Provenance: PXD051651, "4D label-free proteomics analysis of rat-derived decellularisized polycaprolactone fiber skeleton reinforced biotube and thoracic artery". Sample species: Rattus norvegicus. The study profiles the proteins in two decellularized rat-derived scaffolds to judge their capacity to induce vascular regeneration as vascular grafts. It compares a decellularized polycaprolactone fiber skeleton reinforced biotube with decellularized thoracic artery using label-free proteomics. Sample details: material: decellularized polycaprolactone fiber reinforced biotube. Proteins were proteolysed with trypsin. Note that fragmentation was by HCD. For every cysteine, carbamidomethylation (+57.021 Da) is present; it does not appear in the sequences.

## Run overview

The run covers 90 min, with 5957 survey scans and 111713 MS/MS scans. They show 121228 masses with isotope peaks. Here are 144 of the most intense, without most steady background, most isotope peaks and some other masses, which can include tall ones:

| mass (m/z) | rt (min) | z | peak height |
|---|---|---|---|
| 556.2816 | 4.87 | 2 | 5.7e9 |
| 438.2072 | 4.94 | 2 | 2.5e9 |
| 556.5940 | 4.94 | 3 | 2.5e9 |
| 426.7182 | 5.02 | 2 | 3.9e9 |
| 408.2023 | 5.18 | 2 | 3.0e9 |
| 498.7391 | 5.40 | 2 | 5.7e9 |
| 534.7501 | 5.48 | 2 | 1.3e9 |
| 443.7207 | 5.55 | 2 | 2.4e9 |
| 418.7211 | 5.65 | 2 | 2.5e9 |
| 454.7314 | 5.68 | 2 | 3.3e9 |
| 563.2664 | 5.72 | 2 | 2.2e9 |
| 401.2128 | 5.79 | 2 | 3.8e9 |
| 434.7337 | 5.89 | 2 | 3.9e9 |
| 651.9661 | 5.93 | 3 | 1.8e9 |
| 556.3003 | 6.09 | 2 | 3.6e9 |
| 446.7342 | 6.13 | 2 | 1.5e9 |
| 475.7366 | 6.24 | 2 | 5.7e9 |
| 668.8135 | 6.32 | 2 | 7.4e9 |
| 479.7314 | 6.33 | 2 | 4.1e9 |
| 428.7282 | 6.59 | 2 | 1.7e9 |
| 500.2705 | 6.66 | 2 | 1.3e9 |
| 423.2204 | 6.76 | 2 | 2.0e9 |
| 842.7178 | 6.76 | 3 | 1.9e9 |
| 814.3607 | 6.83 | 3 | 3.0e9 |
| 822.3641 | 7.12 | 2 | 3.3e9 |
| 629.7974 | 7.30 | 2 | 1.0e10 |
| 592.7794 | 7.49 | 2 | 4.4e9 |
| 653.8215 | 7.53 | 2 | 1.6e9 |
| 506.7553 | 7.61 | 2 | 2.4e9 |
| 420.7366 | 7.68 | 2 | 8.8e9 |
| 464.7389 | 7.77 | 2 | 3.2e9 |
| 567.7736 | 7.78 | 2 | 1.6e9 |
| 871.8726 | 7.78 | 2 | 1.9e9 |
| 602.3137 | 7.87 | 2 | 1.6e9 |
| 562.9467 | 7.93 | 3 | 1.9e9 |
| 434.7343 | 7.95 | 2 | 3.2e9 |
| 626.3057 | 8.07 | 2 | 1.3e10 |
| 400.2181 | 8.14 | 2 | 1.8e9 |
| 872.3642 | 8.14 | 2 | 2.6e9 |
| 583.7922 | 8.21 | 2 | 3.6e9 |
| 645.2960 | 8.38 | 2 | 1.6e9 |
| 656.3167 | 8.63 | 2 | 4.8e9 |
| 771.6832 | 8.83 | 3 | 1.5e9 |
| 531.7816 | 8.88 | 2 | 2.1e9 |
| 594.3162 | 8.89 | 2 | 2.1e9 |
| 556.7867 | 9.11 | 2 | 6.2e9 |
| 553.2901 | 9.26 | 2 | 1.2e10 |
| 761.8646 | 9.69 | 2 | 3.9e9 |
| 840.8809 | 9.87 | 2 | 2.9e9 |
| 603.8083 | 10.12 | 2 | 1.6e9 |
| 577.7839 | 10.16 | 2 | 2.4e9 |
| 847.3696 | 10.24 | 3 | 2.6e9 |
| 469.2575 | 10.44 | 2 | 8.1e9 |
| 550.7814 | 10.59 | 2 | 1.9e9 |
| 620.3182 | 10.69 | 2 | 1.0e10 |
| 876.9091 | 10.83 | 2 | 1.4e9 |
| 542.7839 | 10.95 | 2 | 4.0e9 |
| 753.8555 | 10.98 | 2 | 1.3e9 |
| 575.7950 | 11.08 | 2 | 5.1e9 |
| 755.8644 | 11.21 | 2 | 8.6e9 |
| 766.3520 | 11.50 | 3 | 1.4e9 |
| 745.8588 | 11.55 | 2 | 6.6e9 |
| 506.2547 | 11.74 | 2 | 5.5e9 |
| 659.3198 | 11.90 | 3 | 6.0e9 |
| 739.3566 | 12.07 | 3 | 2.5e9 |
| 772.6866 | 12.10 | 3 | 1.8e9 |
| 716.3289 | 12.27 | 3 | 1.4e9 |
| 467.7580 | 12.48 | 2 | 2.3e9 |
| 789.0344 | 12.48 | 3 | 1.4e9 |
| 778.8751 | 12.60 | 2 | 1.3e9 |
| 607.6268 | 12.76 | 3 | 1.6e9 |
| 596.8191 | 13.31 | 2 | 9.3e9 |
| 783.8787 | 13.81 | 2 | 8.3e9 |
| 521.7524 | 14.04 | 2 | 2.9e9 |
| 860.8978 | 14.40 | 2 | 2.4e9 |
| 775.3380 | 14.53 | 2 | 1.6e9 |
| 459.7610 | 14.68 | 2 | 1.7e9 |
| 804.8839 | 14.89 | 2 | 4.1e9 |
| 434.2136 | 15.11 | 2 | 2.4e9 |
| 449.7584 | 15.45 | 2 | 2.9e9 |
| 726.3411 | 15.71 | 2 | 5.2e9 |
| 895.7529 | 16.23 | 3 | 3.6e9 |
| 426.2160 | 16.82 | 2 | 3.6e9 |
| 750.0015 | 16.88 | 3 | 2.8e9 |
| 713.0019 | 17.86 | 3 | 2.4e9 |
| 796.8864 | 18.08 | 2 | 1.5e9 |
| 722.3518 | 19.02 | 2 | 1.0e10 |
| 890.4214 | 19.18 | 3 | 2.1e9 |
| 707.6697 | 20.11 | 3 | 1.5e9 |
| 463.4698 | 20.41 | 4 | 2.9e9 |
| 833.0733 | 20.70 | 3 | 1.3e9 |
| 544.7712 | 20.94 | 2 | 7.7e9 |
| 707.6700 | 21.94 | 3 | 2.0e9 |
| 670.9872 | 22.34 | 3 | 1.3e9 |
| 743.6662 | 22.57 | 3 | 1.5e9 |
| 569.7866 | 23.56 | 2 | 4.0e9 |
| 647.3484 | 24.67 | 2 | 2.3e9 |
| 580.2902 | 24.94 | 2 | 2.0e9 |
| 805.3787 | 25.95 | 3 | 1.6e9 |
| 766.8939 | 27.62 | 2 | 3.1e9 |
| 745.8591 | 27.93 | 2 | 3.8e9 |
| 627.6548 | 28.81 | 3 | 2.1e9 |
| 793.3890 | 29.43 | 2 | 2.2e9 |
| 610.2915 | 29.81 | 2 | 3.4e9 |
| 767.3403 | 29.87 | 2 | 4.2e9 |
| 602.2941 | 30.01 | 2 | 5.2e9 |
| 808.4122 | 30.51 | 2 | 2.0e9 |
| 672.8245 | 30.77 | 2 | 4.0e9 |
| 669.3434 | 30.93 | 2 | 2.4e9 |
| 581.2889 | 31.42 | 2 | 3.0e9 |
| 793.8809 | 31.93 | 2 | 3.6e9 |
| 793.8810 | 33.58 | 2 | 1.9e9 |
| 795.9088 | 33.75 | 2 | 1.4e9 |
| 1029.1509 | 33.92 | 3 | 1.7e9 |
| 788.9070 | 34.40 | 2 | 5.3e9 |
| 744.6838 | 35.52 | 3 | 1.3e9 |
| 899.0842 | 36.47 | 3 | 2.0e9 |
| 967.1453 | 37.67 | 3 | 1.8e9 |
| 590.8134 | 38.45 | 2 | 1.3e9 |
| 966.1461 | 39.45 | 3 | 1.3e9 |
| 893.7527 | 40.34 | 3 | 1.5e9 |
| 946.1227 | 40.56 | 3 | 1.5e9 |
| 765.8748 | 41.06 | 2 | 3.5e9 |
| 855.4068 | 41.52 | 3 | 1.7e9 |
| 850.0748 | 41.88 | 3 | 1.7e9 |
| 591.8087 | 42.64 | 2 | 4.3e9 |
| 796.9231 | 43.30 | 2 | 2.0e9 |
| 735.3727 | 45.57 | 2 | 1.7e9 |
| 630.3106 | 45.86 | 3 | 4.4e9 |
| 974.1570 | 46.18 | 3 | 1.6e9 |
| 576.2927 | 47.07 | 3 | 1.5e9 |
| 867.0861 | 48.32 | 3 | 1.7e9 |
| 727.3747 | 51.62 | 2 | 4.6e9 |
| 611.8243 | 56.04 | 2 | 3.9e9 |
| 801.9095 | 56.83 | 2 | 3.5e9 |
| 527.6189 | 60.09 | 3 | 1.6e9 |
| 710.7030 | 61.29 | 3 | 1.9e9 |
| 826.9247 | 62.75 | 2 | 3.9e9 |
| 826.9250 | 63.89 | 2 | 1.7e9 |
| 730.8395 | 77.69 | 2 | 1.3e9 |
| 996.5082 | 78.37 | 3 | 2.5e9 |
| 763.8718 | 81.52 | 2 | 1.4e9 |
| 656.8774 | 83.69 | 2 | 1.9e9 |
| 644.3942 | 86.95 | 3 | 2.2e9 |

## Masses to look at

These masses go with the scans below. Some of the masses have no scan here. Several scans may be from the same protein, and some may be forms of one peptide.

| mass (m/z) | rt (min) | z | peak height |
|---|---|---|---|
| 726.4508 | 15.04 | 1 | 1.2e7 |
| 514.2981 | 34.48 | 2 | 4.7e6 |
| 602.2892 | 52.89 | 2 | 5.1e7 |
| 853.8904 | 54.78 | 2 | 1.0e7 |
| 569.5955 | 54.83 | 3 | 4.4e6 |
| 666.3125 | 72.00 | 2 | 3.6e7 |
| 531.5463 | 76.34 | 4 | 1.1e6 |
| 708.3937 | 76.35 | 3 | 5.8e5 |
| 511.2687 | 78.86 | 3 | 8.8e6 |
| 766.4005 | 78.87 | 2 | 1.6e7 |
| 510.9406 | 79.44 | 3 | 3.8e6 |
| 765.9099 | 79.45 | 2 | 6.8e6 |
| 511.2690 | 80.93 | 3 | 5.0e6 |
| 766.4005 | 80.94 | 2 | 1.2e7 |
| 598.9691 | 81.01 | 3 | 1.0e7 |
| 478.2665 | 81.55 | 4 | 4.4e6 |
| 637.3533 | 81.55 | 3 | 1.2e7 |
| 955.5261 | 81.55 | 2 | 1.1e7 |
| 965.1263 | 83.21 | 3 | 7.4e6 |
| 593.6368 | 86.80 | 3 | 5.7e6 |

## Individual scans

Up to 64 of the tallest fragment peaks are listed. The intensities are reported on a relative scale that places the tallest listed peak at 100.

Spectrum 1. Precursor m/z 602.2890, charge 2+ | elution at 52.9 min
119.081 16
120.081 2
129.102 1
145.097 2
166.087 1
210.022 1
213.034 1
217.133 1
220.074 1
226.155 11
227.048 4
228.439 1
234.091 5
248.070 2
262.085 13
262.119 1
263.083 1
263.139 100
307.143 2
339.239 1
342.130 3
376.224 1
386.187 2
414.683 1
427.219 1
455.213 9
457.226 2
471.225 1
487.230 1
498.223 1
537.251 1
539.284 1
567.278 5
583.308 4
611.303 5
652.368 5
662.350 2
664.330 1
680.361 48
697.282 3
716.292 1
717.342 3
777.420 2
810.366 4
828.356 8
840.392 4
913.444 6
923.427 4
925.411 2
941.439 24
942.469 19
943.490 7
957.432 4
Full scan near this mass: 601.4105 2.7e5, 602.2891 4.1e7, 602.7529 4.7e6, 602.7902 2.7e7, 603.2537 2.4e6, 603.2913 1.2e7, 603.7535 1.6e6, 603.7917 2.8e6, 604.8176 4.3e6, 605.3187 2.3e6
Best hit: TCPKPDELPF
Probability: 98%
Peak identities: imm(F) at 120.081 | y1 at 166.087 | internal-PK at 226.155 | a2 at 234.091 | b2 at 262.085 | y2 at 263.139 | internal-PDE at 342.130 | y3 at 376.224 | internal-CPK at 386.187 | b7++ at 414.683 | internal-PDEL at 455.213 | b8++ at 471.225 | b4 at 487.230 | internal-PKPDE at 567.278 | internal-PKPDEL at 680.361 | y6 at 717.342 | b7 at 828.356 | a8 at 913.444 | b8-H2O at 923.427 | b8 at 941.439

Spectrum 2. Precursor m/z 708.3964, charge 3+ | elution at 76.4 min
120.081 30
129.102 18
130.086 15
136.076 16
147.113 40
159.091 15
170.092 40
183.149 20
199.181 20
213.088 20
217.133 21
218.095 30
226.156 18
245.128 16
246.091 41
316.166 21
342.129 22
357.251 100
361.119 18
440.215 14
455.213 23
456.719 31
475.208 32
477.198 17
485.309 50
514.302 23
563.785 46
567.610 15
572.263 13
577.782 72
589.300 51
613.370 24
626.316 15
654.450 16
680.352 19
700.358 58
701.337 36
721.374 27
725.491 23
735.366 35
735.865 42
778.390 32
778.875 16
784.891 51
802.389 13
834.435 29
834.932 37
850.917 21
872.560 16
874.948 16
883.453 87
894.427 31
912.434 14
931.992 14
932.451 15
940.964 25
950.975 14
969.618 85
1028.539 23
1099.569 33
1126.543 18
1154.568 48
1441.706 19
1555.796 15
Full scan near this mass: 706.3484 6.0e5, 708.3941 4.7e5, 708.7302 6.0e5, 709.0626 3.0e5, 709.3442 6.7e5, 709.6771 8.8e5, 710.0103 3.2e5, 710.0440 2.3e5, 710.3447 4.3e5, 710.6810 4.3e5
Best hit: GRTCPKPDELPFAVVVPLK
Probability: 99%
Peak identities: imm(F) at 120.081 | y1-H2O at 129.102 | y1-NH3 at 130.086 | y1 at 147.113 | internal-PD at 213.088 | internal-PF-CO at 217.133 | internal-PK at 226.156 | internal-PF at 245.128 | internal-PFA at 316.166 | internal-PDE at 342.129 | y3 at 357.251 | internal-PDEL at 455.213 | b8++ at 456.719 | b4 at 475.208 | y9++ at 485.309 | internal-PFAVV at 514.302 | b5 at 572.263 | b10++ at 577.782 | internal-PFAVVV at 613.370 | b11++ at 626.316 | y6 at 654.450 | b6 at 700.358 | y7 at 725.491 | b13++ at 735.366 | b13++ 13C at 735.865 | b14++ at 784.891 | b15++ at 834.435 | b15++ 13C at 834.932 | y8 at 872.560 | b16-H2O++ at 874.948 | b8-H2O at 894.427 | b8 at 912.434 | y9 at 969.618 | b10 at 1154.568

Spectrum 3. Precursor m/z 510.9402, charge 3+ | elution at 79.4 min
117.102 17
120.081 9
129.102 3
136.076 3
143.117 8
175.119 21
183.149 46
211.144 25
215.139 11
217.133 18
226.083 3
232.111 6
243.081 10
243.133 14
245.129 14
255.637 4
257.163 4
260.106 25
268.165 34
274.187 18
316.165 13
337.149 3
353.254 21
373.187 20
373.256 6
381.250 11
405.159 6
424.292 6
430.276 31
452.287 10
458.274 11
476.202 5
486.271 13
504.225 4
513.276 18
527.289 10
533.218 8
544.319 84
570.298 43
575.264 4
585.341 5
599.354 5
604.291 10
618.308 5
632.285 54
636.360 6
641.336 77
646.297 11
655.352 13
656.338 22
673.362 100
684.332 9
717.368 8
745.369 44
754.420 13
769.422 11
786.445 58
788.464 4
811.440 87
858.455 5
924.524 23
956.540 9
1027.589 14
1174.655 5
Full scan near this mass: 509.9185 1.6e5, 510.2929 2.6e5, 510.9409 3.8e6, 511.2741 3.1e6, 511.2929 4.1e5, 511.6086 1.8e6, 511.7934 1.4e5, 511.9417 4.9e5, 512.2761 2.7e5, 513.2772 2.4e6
Best hit: VCPFAGILENGVVR
Probability: 99%
Peak identities: imm(F) at 120.081 | y1 at 175.119 | internal-LE-CO at 215.139 | internal-PF-CO at 217.133 | a2 at 232.111 | internal-LE at 243.133 | internal-PF at 245.129 | y2-NH3 at 257.163 | b2 at 260.106 | y2 at 274.187 | internal-PFA at 316.165 | internal-PFAG at 373.187 | y3 at 373.256 | internal-CPF at 405.159 | y4 at 430.276 | internal-PFAGI at 486.271 | b4 at 504.225 | y5-NH3 at 527.289 | y5 at 544.319 | b5 at 575.264 | internal-PFAGIL at 599.354 | a6 at 604.291 | b6 at 632.285 | y12++ at 636.360 | y6-H2O at 655.352 | y6-NH3 at 656.338 | y6 at 673.362 | b7 at 745.369 | y7-NH3 at 769.422 | y7 at 786.445 | b8 at 858.455 | y10 at 1027.589 | y11 at 1174.655

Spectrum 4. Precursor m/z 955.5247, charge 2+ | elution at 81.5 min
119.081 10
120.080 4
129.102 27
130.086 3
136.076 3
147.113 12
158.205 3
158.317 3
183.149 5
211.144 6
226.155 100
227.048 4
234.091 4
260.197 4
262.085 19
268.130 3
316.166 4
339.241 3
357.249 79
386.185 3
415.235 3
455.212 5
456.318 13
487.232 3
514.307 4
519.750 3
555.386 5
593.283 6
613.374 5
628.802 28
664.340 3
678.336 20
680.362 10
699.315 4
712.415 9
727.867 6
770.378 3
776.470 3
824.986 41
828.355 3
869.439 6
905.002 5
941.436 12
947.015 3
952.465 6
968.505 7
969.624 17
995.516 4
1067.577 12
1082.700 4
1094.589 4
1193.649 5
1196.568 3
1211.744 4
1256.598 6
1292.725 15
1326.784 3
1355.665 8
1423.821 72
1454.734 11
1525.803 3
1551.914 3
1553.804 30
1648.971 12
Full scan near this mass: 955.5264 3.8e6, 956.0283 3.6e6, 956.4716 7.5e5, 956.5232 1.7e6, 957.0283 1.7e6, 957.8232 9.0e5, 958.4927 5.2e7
Relative to scan 2, this peptide measures about 213.13 Da lighter. Shared peaks include scan 2's y1 and y3. Shifted by that mass, divided by the ion's charge: that scan's b6 to 487.232 (b4 here), b8 to 699.315 (b6 here), b10 to 941.436 (b8 here), b11++ to 519.750 (b9++ here), b13++ to 628.802 (b11++ here).
Best hit: TCPKPDELPFAVVVPLK
Probability: 99%
Peak identities: imm(F) at 120.080 | y1-H2O at 129.102 | y1-NH3 at 130.086 | y1 at 147.113 | internal-LP-CO at 183.149 | internal-LP at 211.144 | internal-PK at 226.155 | a2 at 234.091 | y2 at 260.197 | b2 at 262.085 | internal-PFA at 316.166 | y3-H2O at 339.241 | y3 at 357.249 | internal-CPK at 386.185 | internal-PFAV at 415.235 | internal-PDEL at 455.212 | y4 at 456.318 | b4 at 487.232 | b9++ at 519.750 | y5 at 555.386 | b10++ at 593.283 | internal-PFAVVV at 613.374 | b11++ at 628.802 | b12++ at 678.336 | internal-PKPDEL at 680.362 | b6 at 699.315 | y13++ at 712.415 | b13++ at 727.867 | y15++ at 824.986 | b7 at 828.355 | y16++ at 905.002 | b8 at 941.436 | precursor-NH3++ at 947.015 | y10 at 1082.700 | y11 at 1211.744 | b11 at 1256.598 | b12 at 1355.665 | y13 at 1423.821 | b13 at 1454.734 | a14 at 1525.803 | y14 at 1551.914 | b14 at 1553.804 | y15 at 1648.971

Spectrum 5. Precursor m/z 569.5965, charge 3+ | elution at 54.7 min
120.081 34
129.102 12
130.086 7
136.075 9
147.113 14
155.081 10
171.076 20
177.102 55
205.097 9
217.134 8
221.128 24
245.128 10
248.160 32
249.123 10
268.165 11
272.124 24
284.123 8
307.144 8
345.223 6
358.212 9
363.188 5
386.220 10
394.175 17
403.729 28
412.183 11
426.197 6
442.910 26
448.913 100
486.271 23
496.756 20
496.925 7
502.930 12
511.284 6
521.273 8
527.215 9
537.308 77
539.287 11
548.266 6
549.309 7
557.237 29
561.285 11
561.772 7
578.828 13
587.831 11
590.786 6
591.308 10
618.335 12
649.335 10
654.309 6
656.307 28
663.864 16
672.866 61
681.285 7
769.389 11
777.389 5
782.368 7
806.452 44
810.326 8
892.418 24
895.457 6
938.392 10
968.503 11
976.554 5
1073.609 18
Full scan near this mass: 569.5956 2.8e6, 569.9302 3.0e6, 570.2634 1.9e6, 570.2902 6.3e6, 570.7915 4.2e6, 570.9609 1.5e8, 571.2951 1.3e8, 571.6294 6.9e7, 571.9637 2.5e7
Best hit: TFYDPGEQIVYSCK
Probability: 99%
Peak identities: imm(F) at 120.081 | y1-H2O at 129.102 | y1-NH3 at 130.086 | imm(Y) at 136.075 | y1 at 147.113 | a2 at 221.128 | b2 at 249.123 | internal-PGE at 284.123 | y2 at 307.144 | y3 at 394.175 | b3 at 412.183 | b4 at 527.215 | y4 at 557.237 | y10++ at 590.786 | y5 at 656.307 | b6 at 681.285 | y6 at 769.389 | b7 at 810.326 | b8 at 938.392

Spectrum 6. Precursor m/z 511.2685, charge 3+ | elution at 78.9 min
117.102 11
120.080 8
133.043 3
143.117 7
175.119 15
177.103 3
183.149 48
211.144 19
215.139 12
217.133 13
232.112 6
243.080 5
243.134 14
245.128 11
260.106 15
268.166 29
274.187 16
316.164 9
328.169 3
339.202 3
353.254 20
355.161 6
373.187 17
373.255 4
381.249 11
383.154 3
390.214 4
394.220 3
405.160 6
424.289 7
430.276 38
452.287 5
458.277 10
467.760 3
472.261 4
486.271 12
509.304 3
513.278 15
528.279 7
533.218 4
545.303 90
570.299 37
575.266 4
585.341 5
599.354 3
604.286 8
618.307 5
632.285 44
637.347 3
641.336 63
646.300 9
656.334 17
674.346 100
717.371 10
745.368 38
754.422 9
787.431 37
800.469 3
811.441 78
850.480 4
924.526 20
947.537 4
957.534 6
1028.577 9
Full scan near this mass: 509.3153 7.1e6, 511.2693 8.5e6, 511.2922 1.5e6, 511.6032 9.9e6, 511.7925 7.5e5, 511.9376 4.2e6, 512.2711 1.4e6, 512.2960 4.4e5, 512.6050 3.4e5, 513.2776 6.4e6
Relative to scan 3, this peptide measures about 0.98 Da heavier. Shared peaks include that scan's b2, b5, b6, b7, y1, y2, y3 and y4. Shifted by that mass: that scan's y5 to 545.303, y6 to 674.346, y7 to 787.431, y10 to 1028.577.
Best hit: VCPFAGILEN(deam)GVVR
Probability: 99%
Peak identities: imm(F) at 120.080 | imm(C(cam)) at 133.043 | y1 at 175.119 | internal-LE-CO at 215.139 | internal-PF-CO at 217.133 | a2 at 232.112 | internal-LE at 243.134 | internal-PF at 245.128 | b2 at 260.106 | y2 at 274.187 | internal-PFA at 316.164 | internal-PFAG at 373.187 | y3 at 373.255 | y7++ at 394.220 | internal-CPF at 405.160 | y4 at 430.276 | internal-PFAGI at 486.271 | y5-NH3 at 528.279 | y5 at 545.303 | b5 at 575.266 | internal-PFAGIL at 599.354 | a6 at 604.286 | b6 at 632.285 | y6-H2O at 656.334 | y6 at 674.346 | a7 at 717.371 | b7 at 745.368 | y7 at 787.431 | y9 at 957.534 | y10 at 1028.577

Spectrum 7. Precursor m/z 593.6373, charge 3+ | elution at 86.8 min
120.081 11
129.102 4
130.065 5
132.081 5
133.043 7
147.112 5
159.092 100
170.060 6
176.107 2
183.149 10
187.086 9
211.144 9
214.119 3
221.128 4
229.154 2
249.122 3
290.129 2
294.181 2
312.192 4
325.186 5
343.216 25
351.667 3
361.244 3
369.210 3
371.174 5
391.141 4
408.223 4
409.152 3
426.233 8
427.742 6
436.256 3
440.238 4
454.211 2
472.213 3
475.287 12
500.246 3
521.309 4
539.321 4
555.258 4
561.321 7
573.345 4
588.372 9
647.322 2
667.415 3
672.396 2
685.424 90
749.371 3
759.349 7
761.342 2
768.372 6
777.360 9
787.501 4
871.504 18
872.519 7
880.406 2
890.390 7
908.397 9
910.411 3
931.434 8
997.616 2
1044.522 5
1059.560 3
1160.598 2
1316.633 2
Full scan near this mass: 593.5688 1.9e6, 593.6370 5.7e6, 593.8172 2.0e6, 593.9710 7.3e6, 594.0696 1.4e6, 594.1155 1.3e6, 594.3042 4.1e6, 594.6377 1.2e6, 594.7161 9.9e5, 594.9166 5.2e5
Best hit: FTCPLTGMWPINTLK
Probability: 99%
Peak identities: imm(F) at 120.081 | y1-H2O at 129.102 | imm(C(cam)) at 133.043 | y1 at 147.112 | imm(W) at 159.092 | internal-PL-CO at 183.149 | internal-PL at 211.144 | a2 at 221.128 | b2 at 249.122 | internal-PLT-H2O at 294.181 | internal-PLT at 312.192 | internal-PIN at 325.186 | y6++ at 343.216 | y3 at 361.244 | internal-PLTG at 369.210 | internal-CPL at 371.174 | b3-H2O at 391.141 | b3 at 409.152 | internal-PINT at 426.233 | y7-NH3++ at 427.742 | y7++ at 436.256 | y4 at 475.287 | internal-PINTL at 539.321 | y5 at 588.372 | y6-H2O at 667.415 | y6 at 685.424 | b7-H2O at 759.349 | b7 at 777.360 | y7 at 871.504 | a8 at 880.406 | b8-H2O at 890.390 | b8 at 908.397 | y9 at 1059.560

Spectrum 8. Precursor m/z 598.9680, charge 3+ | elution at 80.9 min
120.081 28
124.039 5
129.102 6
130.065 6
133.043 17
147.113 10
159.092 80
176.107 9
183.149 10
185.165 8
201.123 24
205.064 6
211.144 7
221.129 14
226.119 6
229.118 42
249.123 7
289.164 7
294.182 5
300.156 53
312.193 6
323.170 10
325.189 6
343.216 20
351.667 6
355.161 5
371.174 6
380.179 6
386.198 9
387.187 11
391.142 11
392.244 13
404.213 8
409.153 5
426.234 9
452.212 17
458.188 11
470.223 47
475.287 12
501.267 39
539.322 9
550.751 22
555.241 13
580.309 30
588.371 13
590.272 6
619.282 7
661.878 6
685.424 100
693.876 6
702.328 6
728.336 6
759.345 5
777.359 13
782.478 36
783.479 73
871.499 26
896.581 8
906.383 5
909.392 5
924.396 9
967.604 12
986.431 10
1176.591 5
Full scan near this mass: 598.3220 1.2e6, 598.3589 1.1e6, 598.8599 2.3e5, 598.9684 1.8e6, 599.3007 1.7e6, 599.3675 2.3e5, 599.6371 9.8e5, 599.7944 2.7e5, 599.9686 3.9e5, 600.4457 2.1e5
Against scan 7, the neutral mass is about 15.99 Da heavier. Shared peaks include that scan's b3, b7, y1, y4, y5, y6, y6++ and y7. Shifted by that mass: scan 7's b8 to 924.396.
Best hit: FTCPLTGM(ox)WPINTLK
Probability: 99%
Peak identities: imm(F) at 120.081 | y1-H2O at 129.102 | imm(C(cam)) at 133.043 | y1 at 147.113 | imm(W) at 159.092 | internal-PL-CO at 183.149 | internal-GM(ox) at 205.064 | internal-PL at 211.144 | a2 at 221.129 | b2 at 249.123 | internal-PLT-H2O at 294.182 | internal-PLT at 312.193 | internal-PIN at 325.189 | y6++ at 343.216 | internal-CPL at 371.174 | b3-H2O at 391.142 | b3 at 409.153 | internal-PINT at 426.234 | y4 at 475.287 | internal-PINTL at 539.322 | y5 at 588.371 | y12-CH4SO++ at 661.878 | y6 at 685.424 | y12++ at 693.876 | b6-H2O at 702.328 | b7-H2O at 759.345 | b7 at 777.359 | y7 at 871.499 | b8-H2O at 906.383 | b8 at 924.396

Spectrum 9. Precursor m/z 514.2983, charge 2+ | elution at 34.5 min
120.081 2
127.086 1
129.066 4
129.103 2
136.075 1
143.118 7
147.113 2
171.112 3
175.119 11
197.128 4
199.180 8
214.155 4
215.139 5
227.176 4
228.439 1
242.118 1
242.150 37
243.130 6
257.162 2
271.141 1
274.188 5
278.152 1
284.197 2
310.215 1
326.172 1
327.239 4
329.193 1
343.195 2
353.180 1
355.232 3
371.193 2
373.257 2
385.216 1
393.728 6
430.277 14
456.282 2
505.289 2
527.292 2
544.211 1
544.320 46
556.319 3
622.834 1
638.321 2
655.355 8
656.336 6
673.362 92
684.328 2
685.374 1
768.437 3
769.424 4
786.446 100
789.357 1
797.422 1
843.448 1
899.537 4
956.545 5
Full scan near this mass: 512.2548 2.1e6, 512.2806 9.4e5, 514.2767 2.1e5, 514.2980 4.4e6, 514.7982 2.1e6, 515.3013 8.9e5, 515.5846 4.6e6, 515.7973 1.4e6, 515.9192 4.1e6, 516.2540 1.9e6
Relative to scan 3, the neutral mass is about 503.22 Da lighter. The peaks in common include scan 3's y1, y2, y3, y4, y5, y6 and y7. Moved by the same mass: that scan's b6 to 129.066 (b2 here), b7 to 242.150 (b3 here), b8 to 355.232 (b4 here).
Best hit: AGILENGVVR
Probability: 99%
Peak identities: b2 at 129.066 | internal-GI-CO at 143.118 | internal-GI at 171.112 | y1 at 175.119 | internal-IL-CO at 199.180 | a3 at 214.155 | internal-IL at 227.176 | b3 at 242.150 | y2-NH3 at 257.162 | internal-NGV at 271.141 | y2 at 274.188 | internal-GIL at 284.197 | a4 at 327.239 | b4 at 355.232 | y3 at 373.257 | y7-NH3++ at 385.216 | y7++ at 393.728 | y4 at 430.277 | precursor-H2O++ at 505.289 | y5-NH3 at 527.292 | y5 at 544.320 | y6-H2O at 655.355 | y6-NH3 at 656.336 | y6 at 673.362 | y7-H2O at 768.437 | y7-NH3 at 769.424 | y7 at 786.446 | y8 at 899.537 | y9 at 956.545

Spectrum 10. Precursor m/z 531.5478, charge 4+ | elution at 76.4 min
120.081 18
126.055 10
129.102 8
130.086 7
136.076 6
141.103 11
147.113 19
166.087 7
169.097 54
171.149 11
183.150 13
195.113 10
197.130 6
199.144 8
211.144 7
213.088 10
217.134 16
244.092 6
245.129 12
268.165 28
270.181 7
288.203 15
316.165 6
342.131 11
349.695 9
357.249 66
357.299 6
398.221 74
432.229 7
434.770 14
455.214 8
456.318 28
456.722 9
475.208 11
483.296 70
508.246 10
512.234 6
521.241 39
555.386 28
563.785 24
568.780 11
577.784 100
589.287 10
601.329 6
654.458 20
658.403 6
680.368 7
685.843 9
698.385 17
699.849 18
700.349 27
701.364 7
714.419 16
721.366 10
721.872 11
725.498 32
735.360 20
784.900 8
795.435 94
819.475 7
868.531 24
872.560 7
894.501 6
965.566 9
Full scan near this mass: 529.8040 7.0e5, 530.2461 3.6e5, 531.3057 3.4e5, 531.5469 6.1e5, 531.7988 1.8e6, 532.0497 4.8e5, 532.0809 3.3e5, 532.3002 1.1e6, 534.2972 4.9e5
The same neutral mass as scan 2, in a different charge state and at about the same time. The peaks in common include that scan's b10++, b13++, b14++, y1, y3, y6, y7 and y8.
Best hit: GRTCPKPDELPFAVVVPLK
Probability: 99%
Peak identities: imm(F) at 120.081 | y1-H2O at 129.102 | y1-NH3 at 130.086 | y1 at 147.113 | internal-AVV at 270.181 | internal-PFA at 316.165 | internal-PDE at 342.131 | y3 at 357.249 | internal-PDEL at 455.214 | y4 at 456.318 | b8++ at 456.722 | b4 at 475.208 | b9-H2O++ at 512.234 | b9++ at 521.241 | y5 at 555.386 | b10-H2O++ at 568.780 | b10++ at 577.784 | y6 at 654.458 | b12++ at 699.849 | b6 at 700.349 | y7 at 725.498 | b13++ at 735.360 | b14++ at 784.900 | y8 at 872.560

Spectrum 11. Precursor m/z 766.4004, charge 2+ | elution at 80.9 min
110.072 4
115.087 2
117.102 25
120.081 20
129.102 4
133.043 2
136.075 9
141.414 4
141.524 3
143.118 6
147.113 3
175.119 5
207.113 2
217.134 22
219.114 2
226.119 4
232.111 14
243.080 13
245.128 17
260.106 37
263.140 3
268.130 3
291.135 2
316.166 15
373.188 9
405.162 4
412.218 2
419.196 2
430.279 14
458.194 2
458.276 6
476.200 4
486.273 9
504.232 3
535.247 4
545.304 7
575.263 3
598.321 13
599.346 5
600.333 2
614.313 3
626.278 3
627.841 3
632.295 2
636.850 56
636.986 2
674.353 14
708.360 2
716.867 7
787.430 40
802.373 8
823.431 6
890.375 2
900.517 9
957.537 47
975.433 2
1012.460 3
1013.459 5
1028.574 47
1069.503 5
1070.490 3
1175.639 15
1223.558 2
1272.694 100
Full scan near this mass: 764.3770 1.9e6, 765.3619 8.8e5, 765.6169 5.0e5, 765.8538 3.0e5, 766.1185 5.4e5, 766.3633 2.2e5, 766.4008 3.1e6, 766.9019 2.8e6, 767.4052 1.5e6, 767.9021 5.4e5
Same neutral mass as scan 6, in a different charge state, but 2 min later. Recurring here: that scan's b5, y1, y4, y5, y6, y7, y9 and y10.
Best hit: VCPFAGILEN(deam)GVVR
Probability: 99%
Peak identities: imm(F) at 120.081 | imm(C(cam)) at 133.043 | y1 at 175.119 | internal-PF-CO at 217.134 | internal-FA at 219.114 | a2 at 232.111 | internal-PF at 245.128 | b2 at 260.106 | internal-PFA at 316.166 | internal-PFAG at 373.188 | internal-CPF at 405.162 | y4 at 430.279 | internal-CPFA at 476.200 | internal-PFAGI at 486.273 | b4 at 504.232 | y5 at 545.304 | b5 at 575.263 | y12-H2O++ at 627.841 | y12++ at 636.850 | y6 at 674.353 | y13-NH3++ at 708.360 | y13++ at 716.867 | y7 at 787.430 | y8 at 900.517 | y9 at 957.537 | y10 at 1028.574 | y11 at 1175.639 | y12 at 1272.694

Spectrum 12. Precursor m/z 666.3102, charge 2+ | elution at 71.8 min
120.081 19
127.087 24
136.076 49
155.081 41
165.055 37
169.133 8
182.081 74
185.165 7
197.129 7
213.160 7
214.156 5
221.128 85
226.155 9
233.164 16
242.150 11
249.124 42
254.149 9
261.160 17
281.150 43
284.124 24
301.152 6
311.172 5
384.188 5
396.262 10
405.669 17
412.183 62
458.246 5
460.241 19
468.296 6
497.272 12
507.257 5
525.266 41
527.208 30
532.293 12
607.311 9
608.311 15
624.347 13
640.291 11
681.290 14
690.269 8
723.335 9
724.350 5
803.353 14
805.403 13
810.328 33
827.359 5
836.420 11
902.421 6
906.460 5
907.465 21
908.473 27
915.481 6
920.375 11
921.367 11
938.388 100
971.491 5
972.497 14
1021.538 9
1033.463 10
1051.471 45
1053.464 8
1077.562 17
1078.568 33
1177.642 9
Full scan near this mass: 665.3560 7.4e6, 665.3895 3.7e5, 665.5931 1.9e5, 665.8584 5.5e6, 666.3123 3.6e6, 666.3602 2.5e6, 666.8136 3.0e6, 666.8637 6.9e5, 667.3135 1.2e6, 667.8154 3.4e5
Relative to scan 5, the neutral mass is about 375.16 Da lighter. Shared peaks include scan 5's b2, b3, b4, b6, b7 and b8. Moved by the same mass: scan 5's y4 to 182.081 (y1 here), y5 to 281.150 (y2 here).
Best hit: TFYDPGEQIVY
Probability: 99%
Peak identities: imm(F) at 120.081 | internal-PG-CO at 127.087 | imm(Y) at 136.076 | internal-PG at 155.081 | y1 at 182.081 | internal-IV-CO at 185.165 | internal-IV at 213.160 | internal-QI-CO at 214.156 | a2 at 221.128 | internal-QI at 242.150 | b2 at 249.124 | y2 at 281.150 | internal-PGE at 284.124 | a3 at 384.188 | b3 at 412.183 | internal-PGEQI at 525.266 | b4 at 527.208 | b6 at 681.290 | y7 at 805.403 | b7 at 810.328 | y8-H2O at 902.421 | b8-H2O at 920.375 | b8-NH3 at 921.367 | b8 at 938.388 | b9-H2O at 1033.463 | b9 at 1051.471

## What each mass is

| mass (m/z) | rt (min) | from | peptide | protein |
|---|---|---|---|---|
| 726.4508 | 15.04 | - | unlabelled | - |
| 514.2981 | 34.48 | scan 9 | AGILENGVVR | Apoh |
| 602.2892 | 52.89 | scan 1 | TCPKPDELPF | Apoh |
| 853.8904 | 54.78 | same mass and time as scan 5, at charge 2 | TFYDPGEQIVYSCK | Apoh |
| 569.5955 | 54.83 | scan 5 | TFYDPGEQIVYSCK | Apoh |
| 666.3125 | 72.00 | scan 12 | TFYDPGEQIVY | Apoh |
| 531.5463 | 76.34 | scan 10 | GRTCPKPDELPFAVVVPLK | Apoh |
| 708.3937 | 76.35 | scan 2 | GRTCPKPDELPFAVVVPLK | Apoh |
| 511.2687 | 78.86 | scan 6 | VCPFAGILEN(deam)GVVR | Apoh |
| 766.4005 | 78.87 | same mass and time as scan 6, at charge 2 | VCPFAGILEN(deam)GVVR | Apoh |
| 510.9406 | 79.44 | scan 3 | VCPFAGILENGVVR | Apoh |
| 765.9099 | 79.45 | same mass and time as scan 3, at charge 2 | VCPFAGILENGVVR | Apoh |
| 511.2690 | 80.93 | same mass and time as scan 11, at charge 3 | VCPFAGILEN(deam)GVVR | Apoh |
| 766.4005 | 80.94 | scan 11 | VCPFAGILEN(deam)GVVR | Apoh |
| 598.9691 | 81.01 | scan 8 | FTCPLTGM(ox)WPINTLK | Apoh |
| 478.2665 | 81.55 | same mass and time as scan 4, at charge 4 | TCPKPDELPFAVVVPLK | Apoh |
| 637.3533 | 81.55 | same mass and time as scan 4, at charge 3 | TCPKPDELPFAVVVPLK | Apoh |
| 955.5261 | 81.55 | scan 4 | TCPKPDELPFAVVVPLK | Apoh |
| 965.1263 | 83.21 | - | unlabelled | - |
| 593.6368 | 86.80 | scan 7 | FTCPLTGMWPINTLK | Apoh |

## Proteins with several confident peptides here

- Scans 1, 2, 3, 4, 5, 6, 7, 8, 9, 10, 11 and 12: 8 peptides of Beta-2-glycoprotein 1 (Apoh, A6HK92). These scans cover residues 20-52, 64-78 and 83-96 of its 345 residues.